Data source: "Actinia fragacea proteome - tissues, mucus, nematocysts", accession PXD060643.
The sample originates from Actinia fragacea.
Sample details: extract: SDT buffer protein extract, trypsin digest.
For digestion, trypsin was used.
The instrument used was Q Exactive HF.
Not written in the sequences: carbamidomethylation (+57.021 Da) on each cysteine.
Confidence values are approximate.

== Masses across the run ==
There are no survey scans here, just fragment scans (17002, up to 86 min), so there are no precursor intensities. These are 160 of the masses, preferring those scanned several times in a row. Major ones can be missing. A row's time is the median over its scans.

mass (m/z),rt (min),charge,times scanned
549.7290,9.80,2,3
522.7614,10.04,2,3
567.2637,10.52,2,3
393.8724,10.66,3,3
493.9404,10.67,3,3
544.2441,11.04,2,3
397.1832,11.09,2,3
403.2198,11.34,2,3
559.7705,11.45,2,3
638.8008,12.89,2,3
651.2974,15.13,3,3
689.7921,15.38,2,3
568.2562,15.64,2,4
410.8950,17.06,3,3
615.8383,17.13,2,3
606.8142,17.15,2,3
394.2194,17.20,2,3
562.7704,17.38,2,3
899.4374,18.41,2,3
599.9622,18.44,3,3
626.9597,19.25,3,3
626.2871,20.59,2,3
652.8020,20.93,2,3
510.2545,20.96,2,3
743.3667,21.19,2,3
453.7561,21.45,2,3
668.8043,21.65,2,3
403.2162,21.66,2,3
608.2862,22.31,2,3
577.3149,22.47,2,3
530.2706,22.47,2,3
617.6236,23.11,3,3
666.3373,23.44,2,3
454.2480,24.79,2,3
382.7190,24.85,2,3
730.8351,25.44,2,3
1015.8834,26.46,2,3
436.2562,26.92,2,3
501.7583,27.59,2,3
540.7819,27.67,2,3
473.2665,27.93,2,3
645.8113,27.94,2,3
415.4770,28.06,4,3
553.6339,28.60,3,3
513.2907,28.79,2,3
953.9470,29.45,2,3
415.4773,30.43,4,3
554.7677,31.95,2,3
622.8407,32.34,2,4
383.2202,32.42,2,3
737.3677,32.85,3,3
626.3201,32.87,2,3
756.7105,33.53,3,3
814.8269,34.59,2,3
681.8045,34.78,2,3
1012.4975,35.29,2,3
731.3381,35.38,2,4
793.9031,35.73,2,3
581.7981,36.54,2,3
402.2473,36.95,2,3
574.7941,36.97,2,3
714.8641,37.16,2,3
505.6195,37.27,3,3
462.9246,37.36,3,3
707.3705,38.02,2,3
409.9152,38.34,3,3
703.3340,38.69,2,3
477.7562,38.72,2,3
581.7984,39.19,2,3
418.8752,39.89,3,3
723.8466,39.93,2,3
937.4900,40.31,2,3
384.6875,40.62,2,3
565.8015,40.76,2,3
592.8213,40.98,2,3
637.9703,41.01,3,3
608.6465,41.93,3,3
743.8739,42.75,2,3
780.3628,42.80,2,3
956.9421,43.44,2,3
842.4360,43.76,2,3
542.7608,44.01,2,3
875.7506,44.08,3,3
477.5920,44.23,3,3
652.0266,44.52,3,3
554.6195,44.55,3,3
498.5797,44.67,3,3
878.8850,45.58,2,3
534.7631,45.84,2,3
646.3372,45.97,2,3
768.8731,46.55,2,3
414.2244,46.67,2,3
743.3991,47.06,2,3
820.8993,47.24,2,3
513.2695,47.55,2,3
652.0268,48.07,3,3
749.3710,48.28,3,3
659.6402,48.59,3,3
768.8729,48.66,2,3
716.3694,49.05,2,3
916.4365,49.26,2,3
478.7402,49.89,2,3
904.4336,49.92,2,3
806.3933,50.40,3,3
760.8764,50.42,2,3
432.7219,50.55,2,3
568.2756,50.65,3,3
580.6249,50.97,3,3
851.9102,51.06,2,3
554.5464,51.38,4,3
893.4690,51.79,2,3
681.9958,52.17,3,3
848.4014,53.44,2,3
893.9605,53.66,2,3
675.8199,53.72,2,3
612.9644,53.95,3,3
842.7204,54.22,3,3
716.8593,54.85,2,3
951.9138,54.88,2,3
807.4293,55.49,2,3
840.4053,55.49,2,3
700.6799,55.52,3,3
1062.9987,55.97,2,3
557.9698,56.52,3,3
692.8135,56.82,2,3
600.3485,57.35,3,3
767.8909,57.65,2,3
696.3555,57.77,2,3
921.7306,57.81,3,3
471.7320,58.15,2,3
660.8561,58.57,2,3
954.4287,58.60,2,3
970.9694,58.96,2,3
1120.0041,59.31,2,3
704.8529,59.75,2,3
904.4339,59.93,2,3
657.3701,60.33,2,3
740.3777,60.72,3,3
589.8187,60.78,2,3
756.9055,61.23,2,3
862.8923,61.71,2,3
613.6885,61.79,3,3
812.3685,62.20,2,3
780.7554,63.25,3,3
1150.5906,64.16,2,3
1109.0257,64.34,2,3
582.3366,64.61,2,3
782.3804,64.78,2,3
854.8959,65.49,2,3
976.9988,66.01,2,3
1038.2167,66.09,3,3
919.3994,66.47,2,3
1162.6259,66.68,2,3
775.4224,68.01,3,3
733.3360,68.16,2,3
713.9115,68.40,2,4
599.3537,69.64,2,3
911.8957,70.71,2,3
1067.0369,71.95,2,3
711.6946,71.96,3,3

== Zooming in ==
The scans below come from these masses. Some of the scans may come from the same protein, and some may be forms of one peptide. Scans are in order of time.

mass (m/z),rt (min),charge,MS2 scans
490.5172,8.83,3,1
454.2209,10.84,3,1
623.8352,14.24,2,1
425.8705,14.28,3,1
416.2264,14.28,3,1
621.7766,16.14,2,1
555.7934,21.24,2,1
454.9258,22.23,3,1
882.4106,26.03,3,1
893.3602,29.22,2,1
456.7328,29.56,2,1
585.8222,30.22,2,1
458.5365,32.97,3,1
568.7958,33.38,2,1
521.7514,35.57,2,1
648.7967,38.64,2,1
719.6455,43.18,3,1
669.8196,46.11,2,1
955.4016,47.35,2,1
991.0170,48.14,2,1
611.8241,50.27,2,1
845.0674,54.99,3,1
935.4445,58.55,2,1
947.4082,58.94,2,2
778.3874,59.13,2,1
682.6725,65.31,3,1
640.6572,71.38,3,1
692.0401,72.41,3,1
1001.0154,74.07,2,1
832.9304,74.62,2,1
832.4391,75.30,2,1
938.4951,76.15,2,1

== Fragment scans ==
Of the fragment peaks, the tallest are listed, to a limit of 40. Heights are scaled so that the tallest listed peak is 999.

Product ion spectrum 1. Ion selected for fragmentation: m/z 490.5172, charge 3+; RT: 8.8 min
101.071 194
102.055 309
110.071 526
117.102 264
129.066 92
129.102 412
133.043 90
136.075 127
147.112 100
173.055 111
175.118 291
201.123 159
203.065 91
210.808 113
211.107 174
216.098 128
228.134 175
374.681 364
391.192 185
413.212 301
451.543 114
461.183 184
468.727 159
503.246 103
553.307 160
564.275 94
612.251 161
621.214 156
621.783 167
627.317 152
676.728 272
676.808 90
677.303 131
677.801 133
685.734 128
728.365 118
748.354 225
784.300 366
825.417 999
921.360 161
Peptide matches:
1. VECCHGDYCNR (high, 99%)
Fragment assignments: H immonium at 110.071, y6 at 784.300, E immonium at 102.055, y1 at 175.118, y10-H2O++ at 676.728, y7++ at 461.183, b2-H2O at 211.107, y4 at 612.251, y7 at 921.360, a2 at 201.123, y9++ at 621.214, y10++ at 685.734, Y immonium at 136.075, C(cam) immonium at 133.043

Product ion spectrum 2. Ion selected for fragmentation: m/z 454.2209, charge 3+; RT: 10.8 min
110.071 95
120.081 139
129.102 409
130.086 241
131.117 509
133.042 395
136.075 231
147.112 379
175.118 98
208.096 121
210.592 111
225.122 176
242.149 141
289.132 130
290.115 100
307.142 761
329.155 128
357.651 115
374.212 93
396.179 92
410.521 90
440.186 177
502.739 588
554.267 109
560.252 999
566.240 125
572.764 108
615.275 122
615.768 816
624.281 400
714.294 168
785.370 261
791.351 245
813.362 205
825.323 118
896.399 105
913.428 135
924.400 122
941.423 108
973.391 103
Peptide matches:
1. LQDGRPQCVCK (high, 99%)
Fragment assignments: y9++ at 560.252, y10-NH3++ at 615.768, y2 at 307.142, y8++ at 502.739, y1-H2O at 129.102, y10++ at 624.281, C(cam) immonium at 133.042, y1 at 147.112, y6 at 791.351, y1-NH3 at 130.086, b2-NH3 at 225.122, b2 at 242.149, y2-H2O at 289.132, internal-DGR at 329.155, y4 at 566.240, y10-H2O++ at 615.275, y2-NH3 at 290.115, y6++ at 396.179

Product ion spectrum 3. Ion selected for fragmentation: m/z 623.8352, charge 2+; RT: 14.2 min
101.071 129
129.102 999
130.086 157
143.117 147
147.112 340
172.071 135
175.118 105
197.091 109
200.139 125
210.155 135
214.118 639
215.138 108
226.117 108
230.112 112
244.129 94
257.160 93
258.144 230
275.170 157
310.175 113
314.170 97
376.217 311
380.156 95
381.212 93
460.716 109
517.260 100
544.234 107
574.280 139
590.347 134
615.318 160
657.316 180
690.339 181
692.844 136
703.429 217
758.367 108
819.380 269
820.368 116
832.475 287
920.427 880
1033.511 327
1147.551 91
Peptide matches:
1. GNDKELTITQK (high, 99%)
Fragment assignments: y1-H2O at 129.102, y1 at 147.112, y3 at 376.217, y7 at 832.475, y2-NH3 at 258.144, y6 at 703.429, b6 at 657.316, parent-NH3++ at 615.318, y1-NH3 at 130.086, y2 at 275.170, b2 at 172.071, y5 at 590.347, Q immonium at 101.071, b7 at 758.367, b5 at 544.234, y2-H2O at 257.160

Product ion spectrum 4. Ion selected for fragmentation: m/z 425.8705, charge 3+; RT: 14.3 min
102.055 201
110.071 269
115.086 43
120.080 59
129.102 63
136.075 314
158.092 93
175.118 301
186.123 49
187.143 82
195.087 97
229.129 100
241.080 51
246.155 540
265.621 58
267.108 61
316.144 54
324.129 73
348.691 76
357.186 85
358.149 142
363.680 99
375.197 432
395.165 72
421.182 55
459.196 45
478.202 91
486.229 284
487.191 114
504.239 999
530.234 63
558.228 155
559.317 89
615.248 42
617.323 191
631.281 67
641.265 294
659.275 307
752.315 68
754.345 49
Peptide matches: no confident match

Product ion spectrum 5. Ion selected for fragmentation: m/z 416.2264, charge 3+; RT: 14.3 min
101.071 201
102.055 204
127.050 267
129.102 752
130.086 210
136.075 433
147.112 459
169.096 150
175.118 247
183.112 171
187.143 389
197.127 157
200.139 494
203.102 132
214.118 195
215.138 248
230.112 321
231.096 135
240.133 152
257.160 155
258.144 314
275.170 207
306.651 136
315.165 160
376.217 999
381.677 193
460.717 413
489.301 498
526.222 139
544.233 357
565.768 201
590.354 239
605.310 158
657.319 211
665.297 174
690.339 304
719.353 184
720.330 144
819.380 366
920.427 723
Same neutral mass as scan 3, in a different charge state and at about the same time. Recurring here: scan 3's b5, b6, y1, y2, y3 and y5.
Peptide matches:
1. GNDKELTITQK (high, 99%)
Fragment assignments: y3 at 376.217, y1-H2O at 129.102, y4 at 489.301, y1 at 147.112, b5 at 544.233, y2-NH3 at 258.144, y5 at 590.354, b6 at 657.319, y1-NH3 at 130.086, y2 at 275.170, E immonium at 102.055, Q immonium at 101.071, y2-H2O at 257.160, b5-H2O at 526.222

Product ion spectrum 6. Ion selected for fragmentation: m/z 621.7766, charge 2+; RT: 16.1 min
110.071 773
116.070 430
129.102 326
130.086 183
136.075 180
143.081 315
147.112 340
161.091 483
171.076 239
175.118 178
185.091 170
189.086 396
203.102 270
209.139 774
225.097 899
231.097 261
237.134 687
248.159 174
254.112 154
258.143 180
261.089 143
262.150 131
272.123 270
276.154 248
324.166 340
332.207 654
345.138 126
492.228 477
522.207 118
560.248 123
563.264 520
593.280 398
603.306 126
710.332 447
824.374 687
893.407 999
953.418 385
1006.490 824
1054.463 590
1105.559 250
Peptide matches:
1. STTENFASEEK (high, 99%)
Fragment assignments: y7 at 824.374, y9 at 1054.463, y5 at 563.264, a2 at 161.091, y4 at 492.228, y6 at 710.332, b2 at 189.086, y8 at 953.418, y1 at 147.112, y1-H2O at 129.102, b3-H2O at 272.123, y2 at 276.154, b2-H2O at 171.076, y1-NH3 at 130.086, y2-H2O at 258.143, internal-TEN at 345.138

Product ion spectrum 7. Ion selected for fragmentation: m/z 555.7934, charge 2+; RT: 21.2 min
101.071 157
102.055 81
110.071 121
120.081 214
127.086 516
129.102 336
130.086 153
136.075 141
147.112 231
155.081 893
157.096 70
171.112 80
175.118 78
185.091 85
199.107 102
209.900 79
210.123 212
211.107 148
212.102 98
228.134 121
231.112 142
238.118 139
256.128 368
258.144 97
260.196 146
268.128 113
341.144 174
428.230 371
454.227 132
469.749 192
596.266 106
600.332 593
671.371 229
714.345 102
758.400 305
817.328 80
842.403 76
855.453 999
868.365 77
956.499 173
Peptide matches:
1. GPTPSAPNELK (high, 99%)
Fragment assignments: y8 at 855.453, b2 at 155.081, y5 at 600.332, a2 at 127.086, y8++ at 428.230, b3 at 256.128, y1-H2O at 129.102, y7 at 758.400, y1 at 147.112, y6 at 671.371, y9-H2O++ at 469.749, internal-PNE at 341.144, y9 at 956.499, y1-NH3 at 130.086, y2 at 260.196, b3-H2O at 238.118, internal-PNEL at 454.227, a3 at 228.134, internal-PSAPNE at 596.266, internal-PT at 199.107, internal-PN at 212.102, internal-PS at 185.091, E immonium at 102.055, internal-PT-CO at 171.112, internal-PS-CO at 157.096

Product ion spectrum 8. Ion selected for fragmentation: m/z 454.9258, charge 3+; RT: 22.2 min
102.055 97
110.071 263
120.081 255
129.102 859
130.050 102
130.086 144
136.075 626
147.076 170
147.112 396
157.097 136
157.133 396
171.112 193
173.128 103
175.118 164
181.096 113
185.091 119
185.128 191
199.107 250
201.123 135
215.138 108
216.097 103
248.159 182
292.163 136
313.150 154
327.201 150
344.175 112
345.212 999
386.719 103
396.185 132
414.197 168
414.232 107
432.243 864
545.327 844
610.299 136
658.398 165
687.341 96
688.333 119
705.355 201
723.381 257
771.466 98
Peptide matches:
1. YKPTNTLLSPTK (high, 99%)
Fragment assignments: y3 at 345.212, y4 at 432.243, y1-H2O at 129.102, y5 at 545.327, Y immonium at 136.075, y1 at 147.112, internal-PT at 199.107, b6 at 705.355, internal-PT-CO at 171.112, y2 at 248.159, internal-PTNT at 414.197, internal-PTN at 313.150, y3-H2O at 327.201, y1-NH3 at 130.086, internal-SP-CO at 157.097, b2 at 292.163, internal-LS at 201.123, b6-NH3 at 688.333, internal-SP at 185.091, internal-PT-H2O at 181.096, b6-H2O++ at 344.175, internal-TL at 215.138, y4-H2O at 414.232, internal-TN at 216.097, internal-LS-CO at 173.128, b6-H2O at 687.341

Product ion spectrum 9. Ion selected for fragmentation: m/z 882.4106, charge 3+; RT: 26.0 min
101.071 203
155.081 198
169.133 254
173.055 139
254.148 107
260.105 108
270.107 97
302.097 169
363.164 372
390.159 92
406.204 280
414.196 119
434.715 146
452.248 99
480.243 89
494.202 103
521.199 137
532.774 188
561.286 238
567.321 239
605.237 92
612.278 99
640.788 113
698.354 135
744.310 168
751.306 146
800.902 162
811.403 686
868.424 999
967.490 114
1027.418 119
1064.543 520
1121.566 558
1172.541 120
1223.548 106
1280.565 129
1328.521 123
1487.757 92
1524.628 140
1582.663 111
Peptide matches:
1. DGEP(ox)GDKGDTGP(ox)P(ox)GPVGPVGP(ox)P(ox)GAQGPR (very low, 30%)
2. anything else (medium, 70%)
Fragment assignments: y9 at 868.424, y8 at 811.403, y12 at 1121.566, y11 at 1064.543, y8++ at 406.204, y12++ at 561.286, Q immonium at 101.071, internal-GP at 155.081, y11++ at 532.774, b3 at 302.097, y17++ at 800.902, y9++ at 434.715, b16 at 1524.628, b2 at 173.055, y7 at 698.354, b14 at 1328.521, internal-P(ox)GDK at 414.196, y10 at 967.490, internal-GPV at 254.148, y16 at 1487.757, internal-P(ox)P(ox)GPV at 480.243

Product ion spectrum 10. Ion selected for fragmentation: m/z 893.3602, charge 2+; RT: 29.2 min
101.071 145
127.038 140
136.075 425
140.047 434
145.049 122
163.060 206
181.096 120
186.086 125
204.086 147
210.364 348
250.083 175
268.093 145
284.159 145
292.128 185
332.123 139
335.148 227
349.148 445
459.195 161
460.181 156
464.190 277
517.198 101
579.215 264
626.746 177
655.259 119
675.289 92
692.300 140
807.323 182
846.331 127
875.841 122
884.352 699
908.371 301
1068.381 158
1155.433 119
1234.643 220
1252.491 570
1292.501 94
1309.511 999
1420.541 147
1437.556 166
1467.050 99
Peptide matches:
1. QGYQGPSCTDIDECR (high, 99%)
Fragment assignments: y11 at 1309.511, parent-H2O++ at 884.352, y10 at 1252.491, b3 at 349.148, Y immonium at 136.075, y7 at 908.371, y3 at 464.190, y4 at 579.215, y2 at 335.148, internal-YQ at 292.128, y6 at 807.323, y10++ at 626.746, y12 at 1437.556, b4-H2O at 459.195, b4-NH3 at 460.181, y12-NH3 at 1420.541, a1 at 101.071, y5 at 692.300, b3-NH3 at 332.123, b2 at 186.086, y9 at 1155.433, y11++ at 655.259, b5-NH3 at 517.198

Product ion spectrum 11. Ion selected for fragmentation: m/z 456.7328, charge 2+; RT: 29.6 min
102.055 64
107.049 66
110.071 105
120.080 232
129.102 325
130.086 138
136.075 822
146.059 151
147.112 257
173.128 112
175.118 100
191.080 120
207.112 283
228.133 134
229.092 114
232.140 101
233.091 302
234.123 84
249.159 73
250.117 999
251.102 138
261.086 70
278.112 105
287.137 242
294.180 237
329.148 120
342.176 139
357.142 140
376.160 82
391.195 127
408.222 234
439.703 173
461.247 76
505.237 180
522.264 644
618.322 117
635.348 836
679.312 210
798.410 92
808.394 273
Peptide matches:
1. NYLNNFK (high, 99%)
Fragment assignments: a2 at 250.117, y5 at 635.348, Y immonium at 136.075, y4 at 522.264, y1-H2O at 129.102, y1 at 147.112, y2 at 294.180, y3 at 408.222, F immonium at 120.080, b4 at 505.237, internal-LNN at 342.176, y1-NH3 at 130.086, internal-LN at 228.133, b3 at 391.195, y5-NH3 at 618.322, internal-NN at 229.092, b2 at 278.112, y6 at 798.410, internal-NNF at 376.160, b2-NH3 at 261.086

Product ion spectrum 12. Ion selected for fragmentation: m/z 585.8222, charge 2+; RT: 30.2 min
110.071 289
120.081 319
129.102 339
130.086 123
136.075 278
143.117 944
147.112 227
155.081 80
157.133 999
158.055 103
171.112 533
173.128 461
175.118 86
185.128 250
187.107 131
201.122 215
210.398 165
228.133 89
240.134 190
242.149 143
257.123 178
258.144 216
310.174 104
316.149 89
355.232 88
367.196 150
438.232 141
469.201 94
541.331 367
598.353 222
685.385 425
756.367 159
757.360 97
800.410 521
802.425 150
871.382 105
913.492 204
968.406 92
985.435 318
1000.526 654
Peptide matches:
1. AVSLDSGPPTVK (high, 99%)
Fragment assignments: a2 at 143.117, y10 at 1000.526, b2 at 171.112, y8 at 800.410, internal-SL-CO at 173.128, y7 at 685.385, y5 at 541.331, y1-H2O at 129.102, y1 at 147.112, y6 at 598.353, b3 at 258.144, internal-SL at 201.122, y9 at 913.492, b3-H2O at 240.134, internal-VS at 187.107, y1-NH3 at 130.086, internal-SLD at 316.149, internal-GP at 155.081

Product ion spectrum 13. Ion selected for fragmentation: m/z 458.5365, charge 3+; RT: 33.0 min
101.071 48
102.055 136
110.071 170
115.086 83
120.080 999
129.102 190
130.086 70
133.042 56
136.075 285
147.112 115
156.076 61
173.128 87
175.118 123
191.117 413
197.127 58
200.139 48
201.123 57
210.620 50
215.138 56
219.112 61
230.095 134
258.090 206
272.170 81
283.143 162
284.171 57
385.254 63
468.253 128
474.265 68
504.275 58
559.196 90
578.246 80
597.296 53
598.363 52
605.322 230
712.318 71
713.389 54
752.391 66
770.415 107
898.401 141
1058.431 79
Peptide matches:
1. AFPCWDEPSHK (high, 99%)
Fragment assignments: F immonium at 120.080, a2 at 191.117, internal-PC at 258.090, y1-H2O at 129.102, H immonium at 110.071, y7 at 898.401, E immonium at 102.055, internal-PC-CO at 230.095, y4 at 468.253, y1 at 147.112, internal-PCWD at 559.196, y9++ at 578.246, y8 at 1058.431, y6 at 712.318, y1-NH3 at 130.086, b2 at 219.112, y2 at 284.171, C(cam) immonium at 133.042, y5 at 597.296

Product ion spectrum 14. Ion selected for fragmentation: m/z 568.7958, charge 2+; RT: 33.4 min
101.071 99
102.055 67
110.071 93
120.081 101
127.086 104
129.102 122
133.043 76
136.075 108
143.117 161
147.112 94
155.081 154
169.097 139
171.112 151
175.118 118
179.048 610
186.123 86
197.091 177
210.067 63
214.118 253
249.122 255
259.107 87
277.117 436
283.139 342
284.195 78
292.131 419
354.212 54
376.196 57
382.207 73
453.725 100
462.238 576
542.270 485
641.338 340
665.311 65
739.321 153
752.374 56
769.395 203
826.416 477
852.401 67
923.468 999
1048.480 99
Peptide matches:
1. VNPGQVGFYR (high, 99%)
Fragment assignments: y8 at 923.468, y8++ at 462.238, y4 at 542.270, y7 at 826.416, internal-PGQ at 283.139, y5 at 641.338, b2 at 214.118, y6 at 769.395, b2-NH3 at 197.091, internal-PG at 155.081, y1 at 175.118, Y immonium at 136.075, internal-PG-CO at 127.086, F immonium at 120.081, y8-NH3++ at 453.725, Q immonium at 101.071, a2 at 186.123, internal-PGQV at 382.207, y6-NH3 at 752.374

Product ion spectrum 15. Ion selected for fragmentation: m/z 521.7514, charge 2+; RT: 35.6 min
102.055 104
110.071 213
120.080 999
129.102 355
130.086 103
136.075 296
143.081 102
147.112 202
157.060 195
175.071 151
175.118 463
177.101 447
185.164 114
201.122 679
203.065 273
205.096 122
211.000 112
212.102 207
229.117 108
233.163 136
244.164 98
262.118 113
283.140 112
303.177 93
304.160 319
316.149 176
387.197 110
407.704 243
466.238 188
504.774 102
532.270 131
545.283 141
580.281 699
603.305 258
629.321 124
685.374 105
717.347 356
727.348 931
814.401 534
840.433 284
Peptide matches:
1. SDLFNYQR (high, 99%)
Fragment assignments: F immonium at 120.080, y5 at 727.348, y4 at 580.281, internal-DL-CO at 201.122, y1 at 175.118, Y immonium at 136.075, y6 at 840.433, b2 at 203.065, y3 at 466.238, b3 at 316.149, a2 at 175.071, internal-FN at 262.118, internal-DL at 229.117, y2 at 303.177

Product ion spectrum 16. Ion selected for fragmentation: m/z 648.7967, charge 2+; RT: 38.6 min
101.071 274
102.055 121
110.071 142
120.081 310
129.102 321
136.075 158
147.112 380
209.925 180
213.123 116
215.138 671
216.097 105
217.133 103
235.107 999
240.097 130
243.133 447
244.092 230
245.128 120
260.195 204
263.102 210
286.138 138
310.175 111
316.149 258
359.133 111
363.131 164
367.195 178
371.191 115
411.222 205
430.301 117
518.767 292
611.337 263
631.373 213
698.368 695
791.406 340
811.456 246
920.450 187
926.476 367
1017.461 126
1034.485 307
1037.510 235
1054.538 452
Peptide matches:
1. DFNECSNGILK (high, 99%)
Fragment assignments: a2 at 235.107, y1 at 147.112, y7 at 791.406, y1-H2O at 129.102, F immonium at 120.081, y9 at 1034.485, y6 at 631.373, b2 at 263.102, y2 at 260.195, y8 at 920.450, y9-NH3 at 1017.461, E immonium at 102.055, y4 at 430.301, b3-H2O at 359.133

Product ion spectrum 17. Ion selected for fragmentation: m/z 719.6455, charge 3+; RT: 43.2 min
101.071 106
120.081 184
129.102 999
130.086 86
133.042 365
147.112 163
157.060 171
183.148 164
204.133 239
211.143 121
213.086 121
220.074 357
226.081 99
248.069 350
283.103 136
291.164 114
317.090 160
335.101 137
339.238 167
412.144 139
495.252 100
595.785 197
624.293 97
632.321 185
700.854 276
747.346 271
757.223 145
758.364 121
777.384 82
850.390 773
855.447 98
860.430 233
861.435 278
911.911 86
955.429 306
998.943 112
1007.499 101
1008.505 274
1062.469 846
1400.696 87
Peptide matches:
1. CSSCFDPIKPDPEEGFSGK (high, 99%)
Fragment assignments: y1-H2O at 129.102, y10 at 1062.469, y8 at 850.390, a1 at 133.042, a2 at 220.074, b2 at 248.069, y17++ at 955.429, y13++ at 700.854, y2 at 204.133, y11++ at 595.785, F immonium at 120.081, internal-PIK at 339.238, internal-PI-CO at 183.148, y1 at 147.112, b3-H2O at 317.090, b6 at 757.223, b3 at 335.101, y14++ at 758.364, internal-DP at 213.086, internal-PI at 211.143, y3 at 291.164, y18++ at 998.943, y5 at 495.252, y6 at 624.293, y13 at 1400.696, y1-NH3 at 130.086, y16++ at 911.911
Further peaks fit a co-eluting peptide: EGNEFIDGEELGK, 2+, precursor 718.83. Ions: y6 at 632.321, y7 at 747.346, y8 at 860.430, y9 at 1007.499

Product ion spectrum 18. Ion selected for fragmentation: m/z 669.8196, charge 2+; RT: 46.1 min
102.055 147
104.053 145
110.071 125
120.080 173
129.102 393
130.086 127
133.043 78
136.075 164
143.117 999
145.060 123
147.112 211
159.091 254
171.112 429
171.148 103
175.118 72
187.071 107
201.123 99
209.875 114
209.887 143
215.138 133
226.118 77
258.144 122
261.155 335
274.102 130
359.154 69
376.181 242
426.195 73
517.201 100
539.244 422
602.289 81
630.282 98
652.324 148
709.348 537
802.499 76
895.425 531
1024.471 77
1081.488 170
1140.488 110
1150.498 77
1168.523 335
Peptide matches:
1. GLSGEWGIYDNK (high, 99%)
Fragment assignments: a2 at 143.117, y6 at 709.348, y7 at 895.425, b2 at 171.112, y4 at 539.244, y1-H2O at 129.102, y2 at 261.155, y10 at 1168.523, W immonium at 159.091, y3 at 376.181, y1 at 147.112, y9 at 1081.488, Y immonium at 136.075, y5 at 652.324, E immonium at 102.055, internal-SGE at 274.102, y1-NH3 at 130.086, internal-SG at 145.060, b3 at 258.144, internal-GE at 187.071, internal-LS at 201.123, b6 at 630.282, a6 at 602.289, y8 at 1024.471, b5-H2O at 426.195, y3-NH3 at 359.154

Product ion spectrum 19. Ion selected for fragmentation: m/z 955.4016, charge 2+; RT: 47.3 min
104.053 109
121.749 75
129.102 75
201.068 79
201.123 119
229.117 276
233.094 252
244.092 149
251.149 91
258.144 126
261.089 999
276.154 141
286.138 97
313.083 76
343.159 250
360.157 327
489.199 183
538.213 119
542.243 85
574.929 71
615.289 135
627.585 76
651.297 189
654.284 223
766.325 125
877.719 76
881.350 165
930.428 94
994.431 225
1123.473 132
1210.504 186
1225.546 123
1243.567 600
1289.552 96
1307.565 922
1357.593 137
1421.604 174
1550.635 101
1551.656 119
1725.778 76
Peptide matches:
1. MEVENPSELDDLM(ox)DEK (high, 99%)
Fragment assignments: b2 at 261.089, y11 at 1307.565, y11-CH4SO at 1243.567, b3 at 360.157, internal-EV at 229.117, a2 at 233.094, internal-VEN at 343.159, y8 at 994.431, y11++ at 654.284, y5 at 651.297, y10 at 1210.504, b4 at 489.199, y12 at 1421.604, y7 at 881.350, internal-EN at 244.092, y2 at 276.154, y9 at 1123.473, y2-H2O at 258.144, y6 at 766.325, internal-EV-CO at 201.123, y4 at 538.213, M immonium at 104.053, y13 at 1550.635, y11-H2O at 1289.552, internal-PSELD at 542.243, y1-H2O at 129.102

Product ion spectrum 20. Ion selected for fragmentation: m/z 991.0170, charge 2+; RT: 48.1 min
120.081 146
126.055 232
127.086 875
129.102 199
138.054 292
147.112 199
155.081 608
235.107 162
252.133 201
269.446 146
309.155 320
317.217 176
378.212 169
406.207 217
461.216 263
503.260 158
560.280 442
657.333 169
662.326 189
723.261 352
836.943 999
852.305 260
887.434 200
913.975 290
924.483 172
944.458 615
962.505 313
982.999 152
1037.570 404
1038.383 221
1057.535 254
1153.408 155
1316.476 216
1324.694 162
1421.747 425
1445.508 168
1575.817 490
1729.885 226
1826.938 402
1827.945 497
Peptide matches:
1. GPPGPPGIPGSSGAPGPKGDPGK (medium, 70%)
2. GPPGPPGPIGSSGAPGPKGDPGK (very low, 5%)
3. anything else (very low, 25%)
Fragment assignments, assuming the first: y19++ at 836.943, a2 at 127.086, b2 at 155.081, y21 13C at 1827.945, y18 at 1575.817, b7 at 560.280, y16 at 1421.747, y21 at 1826.938, b4 at 309.155, y22++ at 962.505, y21++ at 913.975, y20 at 1729.885, b5 at 406.207, b3 at 252.133, y1-H2O at 129.102, y1 at 147.112, a5 at 378.212, b6 at 503.260

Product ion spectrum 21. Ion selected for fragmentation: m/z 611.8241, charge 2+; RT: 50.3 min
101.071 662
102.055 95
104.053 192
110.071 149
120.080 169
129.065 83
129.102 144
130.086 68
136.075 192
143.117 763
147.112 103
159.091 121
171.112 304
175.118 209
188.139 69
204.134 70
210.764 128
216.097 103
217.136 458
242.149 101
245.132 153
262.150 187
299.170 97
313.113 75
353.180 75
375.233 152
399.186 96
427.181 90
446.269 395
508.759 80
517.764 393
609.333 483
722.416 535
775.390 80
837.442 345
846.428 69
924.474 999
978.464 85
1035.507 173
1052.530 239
Peptide matches:
1. GLQSDLYALSR (high, 99%)
Fragment assignments: y8 at 924.474, a2 at 143.117, Q immonium at 101.071, y6 at 722.416, y5 at 609.333, y4 at 446.269, y9-H2O++ at 517.764, y7 at 837.442, b2 at 171.112, y9 at 1052.530, y1 at 175.118, Y immonium at 136.075, y2 at 262.150, y9-NH3 at 1035.507, y3 at 375.233, internal-QS at 216.097, internal-LQ at 242.149, b3 at 299.170

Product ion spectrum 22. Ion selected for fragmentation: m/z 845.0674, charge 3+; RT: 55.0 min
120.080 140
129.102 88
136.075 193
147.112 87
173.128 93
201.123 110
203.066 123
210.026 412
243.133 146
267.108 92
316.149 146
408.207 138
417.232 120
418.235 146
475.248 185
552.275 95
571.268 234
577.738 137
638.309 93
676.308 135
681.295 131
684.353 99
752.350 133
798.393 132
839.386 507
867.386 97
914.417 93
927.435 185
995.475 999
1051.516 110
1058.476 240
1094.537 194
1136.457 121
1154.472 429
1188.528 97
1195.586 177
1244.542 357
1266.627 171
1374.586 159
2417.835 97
Peptide matches:
1. EHEWVSVDN(deam)GIATVGVSNYAQEK (fairly high, 90%)
Fragment assignments: y9 at 995.475, y7 at 839.386, b10 at 1154.472, y10 at 1094.537, Y immonium at 136.075, y4 at 475.248, y11 at 1195.586, y12 at 1266.627, b10++ at 577.738, y6 at 752.350, b5 at 681.295, b10-H2O at 1136.457, internal-TV at 201.123, y5 at 638.309, internal-TV-CO at 173.128, b2 at 267.108, y1-H2O at 129.102, y1 at 147.112

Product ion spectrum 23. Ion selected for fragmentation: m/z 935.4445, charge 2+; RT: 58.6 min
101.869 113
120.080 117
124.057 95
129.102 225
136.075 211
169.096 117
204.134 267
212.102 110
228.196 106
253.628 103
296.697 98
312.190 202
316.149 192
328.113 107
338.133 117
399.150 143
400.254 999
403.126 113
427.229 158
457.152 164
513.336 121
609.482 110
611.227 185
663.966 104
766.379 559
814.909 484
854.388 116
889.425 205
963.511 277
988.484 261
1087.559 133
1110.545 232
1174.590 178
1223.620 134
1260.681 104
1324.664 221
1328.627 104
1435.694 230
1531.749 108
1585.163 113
Peptide matches:
1. EDETATLM(ox)FSSELPVGK (fairly high, 90%)
Fragment assignments: y4 at 400.254, y9 at 963.511, y2 at 204.134, y10 at 1110.545, y1-H2O at 129.102, y12 at 1324.664, b4-H2O at 457.152, y11 at 1223.620, y5 at 513.336, F immonium at 120.080, y12-CH4SO at 1260.681

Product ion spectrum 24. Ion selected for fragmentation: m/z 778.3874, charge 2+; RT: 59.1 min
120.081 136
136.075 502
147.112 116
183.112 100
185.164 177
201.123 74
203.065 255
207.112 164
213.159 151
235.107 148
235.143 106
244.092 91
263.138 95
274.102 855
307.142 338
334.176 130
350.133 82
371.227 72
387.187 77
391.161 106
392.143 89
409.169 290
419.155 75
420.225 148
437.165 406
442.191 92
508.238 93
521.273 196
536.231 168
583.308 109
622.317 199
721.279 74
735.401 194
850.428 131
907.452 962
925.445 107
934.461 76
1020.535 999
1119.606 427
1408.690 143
Peptide matches:
1. SDAYVLGDITTLCK (high, 99%)
Fragment assignments: y9 at 1020.535, y8 at 907.452, b3 at 274.102, Y immonium at 136.075, y10 at 1119.606, b4 at 437.165, y2 at 307.142, a4 at 409.169, b2 at 203.065, y5 at 622.317, y4 at 521.273, y6 at 735.401, internal-VL-CO at 185.164, b5 at 536.231, internal-AY-CO at 207.112, internal-VL at 213.159, internal-AY at 235.107, y3 at 420.225, y7 at 850.428, internal-AYV at 334.176, y1 at 147.112, internal-YV-CO at 235.143, internal-YV at 263.138, a5 at 508.238, internal-DAY at 350.133, internal-GDIT at 387.187, b4-H2O at 419.155

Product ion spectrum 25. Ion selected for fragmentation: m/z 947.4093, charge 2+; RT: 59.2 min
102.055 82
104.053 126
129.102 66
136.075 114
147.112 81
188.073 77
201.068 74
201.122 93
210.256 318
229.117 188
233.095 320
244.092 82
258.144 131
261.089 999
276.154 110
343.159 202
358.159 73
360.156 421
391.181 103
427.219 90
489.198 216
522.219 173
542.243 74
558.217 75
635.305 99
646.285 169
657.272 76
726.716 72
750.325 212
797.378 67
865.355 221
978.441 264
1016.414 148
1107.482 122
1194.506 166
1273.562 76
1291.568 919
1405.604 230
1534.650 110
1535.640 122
Against scan 19, this peptide measures about 15.98 Da lighter. Recurring here: scan 19's b2, b3, b4 and y2. Moved by the same mass: that scan's y4 to 522.219, y5 to 635.305, y6 to 750.325, y7 to 865.355, y8 to 978.441.
Peptide matches:
1. MEVENPSELDDLMDEK (high, 99%)
Fragment assignments: b2 at 261.089, y11 at 1291.568, b3 at 360.156, a2 at 233.095, y8 at 978.441, y12 at 1405.604, y7 at 865.355, b4 at 489.198, y6 at 750.325, internal-VEN at 343.159, internal-EV at 229.117, y4 at 522.219, y11++ at 646.285, y10 at 1194.506, y2-H2O at 258.144, M immonium at 104.053, y9 at 1107.482, y2 at 276.154, y13 at 1534.650, y3 at 391.181, y5 at 635.305, internal-EV-CO at 201.122, internal-PSEL at 427.219, E immonium at 102.055, internal-EN at 244.092, y1 at 147.112, internal-PSELDD at 657.272, y11-H2O at 1273.562, internal-PSELD at 542.243, internal-EVE at 358.159, y1-H2O at 129.102

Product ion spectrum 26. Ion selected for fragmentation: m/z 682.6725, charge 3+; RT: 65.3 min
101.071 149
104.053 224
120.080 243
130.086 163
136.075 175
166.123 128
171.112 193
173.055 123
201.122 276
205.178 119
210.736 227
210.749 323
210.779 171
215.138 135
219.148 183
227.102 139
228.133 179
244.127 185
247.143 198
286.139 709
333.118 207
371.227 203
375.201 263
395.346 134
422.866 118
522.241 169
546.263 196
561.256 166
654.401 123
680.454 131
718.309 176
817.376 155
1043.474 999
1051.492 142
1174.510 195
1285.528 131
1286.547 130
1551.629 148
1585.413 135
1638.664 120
Peptide matches:
1. LGDIVFVQMPEVGDHFDK (fairly high, 90%)
Fragment assignments: y9 at 1043.474, b3 at 286.139, internal-FVQ at 375.201, F immonium at 120.080, M immonium at 104.053, internal-VF at 247.143, y4 at 546.263, y10 at 1174.510, b2 at 171.112, y2-H2O at 244.127, internal-VF-CO at 219.148, internal-VQ at 228.133, y6 at 718.309, y9++ at 522.241, y1-NH3 at 130.086, y7 at 817.376, Q immonium at 101.071, internal-PE at 227.102, y11-NH3 at 1285.528, internal-GD at 173.055

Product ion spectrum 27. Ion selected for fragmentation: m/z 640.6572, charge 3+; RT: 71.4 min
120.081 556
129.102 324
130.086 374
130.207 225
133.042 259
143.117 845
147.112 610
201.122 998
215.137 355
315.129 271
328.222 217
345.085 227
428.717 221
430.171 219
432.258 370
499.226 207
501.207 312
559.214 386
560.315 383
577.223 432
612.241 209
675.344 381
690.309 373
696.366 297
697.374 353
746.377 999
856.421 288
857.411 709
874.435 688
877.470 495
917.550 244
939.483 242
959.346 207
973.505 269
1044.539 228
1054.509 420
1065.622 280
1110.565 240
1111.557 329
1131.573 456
Peptide matches:
1. DSCTLLVSAVQADQWVK (high, 99%)
Fragment assignments: y6 at 746.377, y7-NH3 at 857.411, y7 at 874.435, y1 at 147.112, y10 at 1131.573, b5 at 577.223, b5-H2O at 559.214, y4 at 560.315, y5 at 675.344, y1-NH3 at 130.086, b6 at 690.309, y3 at 432.258, internal-TL at 215.137, y1-H2O at 129.102, internal-ADQW at 501.207, y7-H2O at 856.421, internal-QAD at 315.129, y8 at 973.505, C(cam) immonium at 133.042, y9 at 1044.539, b3-H2O at 345.085, y7-H2O++ at 428.717, internal-DQW at 430.171, internal-TLL at 328.222

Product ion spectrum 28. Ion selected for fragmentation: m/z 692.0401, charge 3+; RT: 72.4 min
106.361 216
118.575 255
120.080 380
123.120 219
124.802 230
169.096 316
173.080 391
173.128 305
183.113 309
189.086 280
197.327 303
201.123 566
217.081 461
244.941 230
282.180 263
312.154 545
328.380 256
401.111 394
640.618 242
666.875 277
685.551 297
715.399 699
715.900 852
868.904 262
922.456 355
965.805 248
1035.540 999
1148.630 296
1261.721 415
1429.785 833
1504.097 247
Peptide matches:
1. ISEVDTPALLIDLDKFER (fairly high, 90%)
Fragment assignments: y8 at 1035.540, y12++ 13C at 715.900, y12 at 1429.785, y12++ at 715.399, b2 at 201.123, b3-H2O at 312.154, internal-SE at 217.081, y10 at 1261.721, F immonium at 120.080, y7 at 922.456, internal-PA at 169.096, b2-H2O at 183.113, a2 at 173.128, y9 at 1148.630, internal-SE-CO at 189.086, y11++ at 666.875, internal-PAL at 282.180

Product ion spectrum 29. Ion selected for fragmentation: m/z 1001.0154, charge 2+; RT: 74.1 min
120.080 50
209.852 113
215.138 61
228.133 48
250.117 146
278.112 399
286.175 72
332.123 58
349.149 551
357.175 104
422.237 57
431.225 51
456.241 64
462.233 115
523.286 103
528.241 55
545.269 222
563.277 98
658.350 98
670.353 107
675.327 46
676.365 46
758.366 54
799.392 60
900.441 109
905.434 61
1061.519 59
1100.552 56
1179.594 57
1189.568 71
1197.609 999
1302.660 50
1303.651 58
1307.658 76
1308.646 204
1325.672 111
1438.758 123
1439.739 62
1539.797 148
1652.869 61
Peptide matches:
1. NYALTLQPSLTEFTFAGK (high, 99%)
Fragment assignments: y11 at 1197.609, b3 at 349.149, b2 at 278.112, b5-H2O at 545.269, y12-NH3 at 1308.646, y14 at 1539.797, a2 at 250.117, y13 at 1438.758, b4 at 462.233, y12 at 1325.672, y8 at 900.441, y6 at 670.353, y5 at 523.286, b5 at 563.277, b6-H2O at 658.350, y12-H2O at 1307.658, internal-ALT at 286.175, y15 at 1652.869, internal-LT at 215.138, y7 at 799.392, b3-NH3 at 332.123, y11-H2O at 1179.594, y4 at 422.237, y10 at 1100.552, F immonium at 120.080, b6 at 676.365, internal-PSLTEF at 675.327

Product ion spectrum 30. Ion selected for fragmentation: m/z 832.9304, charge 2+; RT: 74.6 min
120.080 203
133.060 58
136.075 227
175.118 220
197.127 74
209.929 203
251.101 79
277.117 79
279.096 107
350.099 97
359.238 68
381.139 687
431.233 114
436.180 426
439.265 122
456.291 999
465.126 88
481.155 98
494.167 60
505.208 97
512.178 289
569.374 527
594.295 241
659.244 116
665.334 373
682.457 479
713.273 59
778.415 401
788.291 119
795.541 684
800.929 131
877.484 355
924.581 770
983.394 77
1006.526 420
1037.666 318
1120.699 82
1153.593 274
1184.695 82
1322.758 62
Peptide matches:
1. YDSDM(ox)LELLLPAIR (high, 99%)
Fragment assignments: y4 at 456.291, y8 at 924.581, y7 at 795.541, y5 at 569.374, y6 at 682.457, y9 at 1037.666, Y immonium at 136.075, y1 at 175.118, parent-CH4SO++ at 800.929, y4-NH3 at 439.265, b2 at 279.096, b4 at 481.155, internal-SDM(ox) at 350.099, internal-DSDM(ox) at 465.126, y10-CH4SO at 1120.699, y10 at 1184.695, a2 at 251.101, b8 at 983.394, y3 at 359.238, y12-CH4SO at 1322.758

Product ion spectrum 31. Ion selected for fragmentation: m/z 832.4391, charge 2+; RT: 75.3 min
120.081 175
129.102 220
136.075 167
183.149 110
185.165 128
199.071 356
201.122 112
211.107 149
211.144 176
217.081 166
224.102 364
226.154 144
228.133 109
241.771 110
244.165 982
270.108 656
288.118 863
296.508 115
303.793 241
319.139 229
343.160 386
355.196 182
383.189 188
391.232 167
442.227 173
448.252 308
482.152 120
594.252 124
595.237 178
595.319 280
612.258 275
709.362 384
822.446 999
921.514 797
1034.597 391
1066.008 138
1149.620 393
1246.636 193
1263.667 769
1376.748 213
Peptide matches:
1. ESALNDLVLNFGFPK (high, 99%)
Fragment assignments: y7 at 822.446, y2 at 244.165, b3 at 288.118, y8 at 921.514, y11 at 1263.667, b3-H2O at 270.108, y10 at 1149.620, y9 at 1034.597, internal-LND at 343.160, y6 at 709.362, b2-H2O at 199.071, y4 at 448.252, y5 at 595.319, b6-H2O at 612.258, internal-NFG at 319.139, y1-H2O at 129.102, y12 at 1376.748, y11-NH3 at 1246.636, b4-H2O at 383.189, F immonium at 120.081, internal-NDLV at 442.227, y3 at 391.232, b2 at 217.081, y2-H2O at 226.154, internal-LN at 228.133

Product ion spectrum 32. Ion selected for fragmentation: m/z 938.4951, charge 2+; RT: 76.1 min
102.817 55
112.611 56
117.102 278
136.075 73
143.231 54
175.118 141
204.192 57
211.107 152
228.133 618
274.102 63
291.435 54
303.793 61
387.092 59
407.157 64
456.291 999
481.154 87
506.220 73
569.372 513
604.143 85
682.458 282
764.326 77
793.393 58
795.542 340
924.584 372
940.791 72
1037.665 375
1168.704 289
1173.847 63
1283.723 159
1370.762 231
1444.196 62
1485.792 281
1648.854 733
Compared with scan 30, this peptide measures about 211.13 Da heavier. Shared peaks include that scan's y1, y4, y5, y6, y7, y8 and y9.
Peptide matches:
1. VQYDSDMLELLLPAIR (high, 99%)
Fragment assignments: y4 at 456.291, y14 at 1648.854, b2 at 228.133, y5 at 569.372, y9 at 1037.665, y8 at 924.584, y7 at 795.542, y10 at 1168.704, y6 at 682.458, y13 at 1485.792, y12 at 1370.762, y11 at 1283.723, b2-NH3 at 211.107, y1 at 175.118, internal-YDSD at 481.154, b4 at 506.220, Y immonium at 136.075, internal-QYD at 407.157

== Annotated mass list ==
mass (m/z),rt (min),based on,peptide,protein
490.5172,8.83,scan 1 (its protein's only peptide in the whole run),VECCHGDYCNR,Uncharacterized protein LOC116287521 (A0A6P8H0Z5) (rests on one peptide)
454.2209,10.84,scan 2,LQDGRPQCVCK,Uncharacterized protein LOC116306668 (A0A6P8IYL8)
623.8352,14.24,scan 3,GNDKELTITQK,Aminopeptidase (A0A6P8J852)
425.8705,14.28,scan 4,unassigned,-
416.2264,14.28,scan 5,GNDKELTITQK,Aminopeptidase (A0A6P8J852)
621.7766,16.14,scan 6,STTENFASEEK,Aminopeptidase (A0A6P8J852)
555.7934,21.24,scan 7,GPTPSAPNELK,RNA-binding protein lark-like isoform X1 (A0A6P8I5L5)
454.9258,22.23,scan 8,YKPTNTLLSPTK,Hemicentin-1-like (A0A6P8I233)
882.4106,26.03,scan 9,DGEP(ox)GDKGDTGP(ox)P(ox)GPVGPVGP(ox)P(ox)GAQGPR (only a guess),"Collagen alpha-1(I) chain-like (A0A6P8J9T5), if the peptide is right"
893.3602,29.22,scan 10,QGYQGPSCTDIDECR,Uncharacterized protein LOC116306668 (A0A6P8IYL8)
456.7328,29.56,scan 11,NYLNNFK,Aminopeptidase (A0A6P8J852)
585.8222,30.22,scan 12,AVSLDSGPPTVK,Uncharacterized protein LOC116290248 (A0A6P8HKI2)
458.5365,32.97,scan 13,AFPCWDEPSHK,Aminopeptidase (A0A6P8J852)
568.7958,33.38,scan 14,VNPGQVGFYR,Aminopeptidase (A0A6P8J852)
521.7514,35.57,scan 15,SDLFNYQR,Uncharacterized protein LOC116294908 (A0A6P8I0Q2)
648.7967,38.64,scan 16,DFNECSNGILK,Uncharacterized protein LOC116306668 (A0A6P8IYL8)
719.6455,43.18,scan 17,CSSCFDPIKPDPEEGFSGK,Uncharacterized protein LOC116305772 (A0A6P8J095)
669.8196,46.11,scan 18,GLSGEWGIYDNK,Uncharacterized protein LOC116305772 (A0A6P8J095)
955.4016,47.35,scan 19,MEVENPSELDDLM(ox)DEK,Glycine cleavage system H protein (A0A6P8IEL1)
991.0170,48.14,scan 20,GPPGPPGIPGSSGAPGPKGDPGK (uncertain),"Collagen alpha-1(I) chain-like (A0A6P8J9T5), if the peptide is right"
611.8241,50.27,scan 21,GLQSDLYALSR,Aminopeptidase (A0A6P8J852)
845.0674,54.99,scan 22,EHEWVSVDN(deam)GIATVGVSNYAQEK,Glycine cleavage system H protein (A0A6P8IEL1)
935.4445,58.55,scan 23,EDETATLM(ox)FSSELPVGK,Aminopeptidase (A0A6P8J852)
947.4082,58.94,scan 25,MEVENPSELDDLMDEK,Glycine cleavage system H protein (A0A6P8IEL1)
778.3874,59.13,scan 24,SDAYVLGDITTLCK,Hemicentin-1-like (A0A6P8I233)
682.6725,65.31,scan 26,LGDIVFVQMPEVGDHFDK,Glycine cleavage system H protein (A0A6P8IEL1)
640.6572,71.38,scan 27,DSCTLLVSAVQADQWVK,Aminopeptidase (A0A6P8J852)
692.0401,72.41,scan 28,ISEVDTPALLIDLDKFER,Uncharacterized protein LOC116290248 (A0A6P8HKI2)
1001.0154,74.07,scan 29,NYALTLQPSLTEFTFAGK,Aminopeptidase (A0A6P8J852)
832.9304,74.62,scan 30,YDSDM(ox)LELLLPAIR,Aminopeptidase (A0A6P8J852)
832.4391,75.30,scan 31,ESALNDLVLNFGFPK,Uncharacterized protein LOC116305772 (A0A6P8J095)
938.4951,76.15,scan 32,VQYDSDMLELLLPAIR,Aminopeptidase (A0A6P8J852)

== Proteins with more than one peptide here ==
- Scans 2, 10 and 16: 3 peptides of Uncharacterized protein LOC116306668 (LOC116306668, A0A6P8IYL8, Actinia tenebrosa). These scans cover residues 1827-1852 and 2613-2623 of its 3070 residues.
- Scans 3, 5, 6, 11, 13, 14, 21, 23, 27, 29, 30 and 32: 11 peptides of Aminopeptidase (LOC116307796, A0A6P8J852, Actinia tenebrosa). These scans cover residues 62-79, 124-140, 185-195, 461-467, 512-522, 561-603, 614-624 and 850-860 of its 910 residues.
- Scans 8 and 24: 2 peptides of Hemicentin-1-like (LOC116295302, A0A6P8I233, Actinia tenebrosa). These scans cover residues 77-88 and 157-170 of its 1127 residues.
- Scans 12 and 28: 2 peptides of Uncharacterized protein LOC116290248 (LOC116290248, A0A6P8HKI2, Actinia tenebrosa). These scans cover residues 26-43 and 307-318 of its 385 residues.
- Scans 17, 18 and 31: 3 peptides of Uncharacterized protein LOC116305772 (LOC116305772, A0A6P8J095, Actinia tenebrosa). These scans cover residues 21-35, 118-136 and 172-183 of its 243 residues.
- Scans 19, 22, 25 and 26: 3 peptides of Glycine cleavage system H protein (LOC116300604, A0A6P8IEL1, Actinia tenebrosa). These scans cover residues 50-90 and 141-156 of its 167 residues.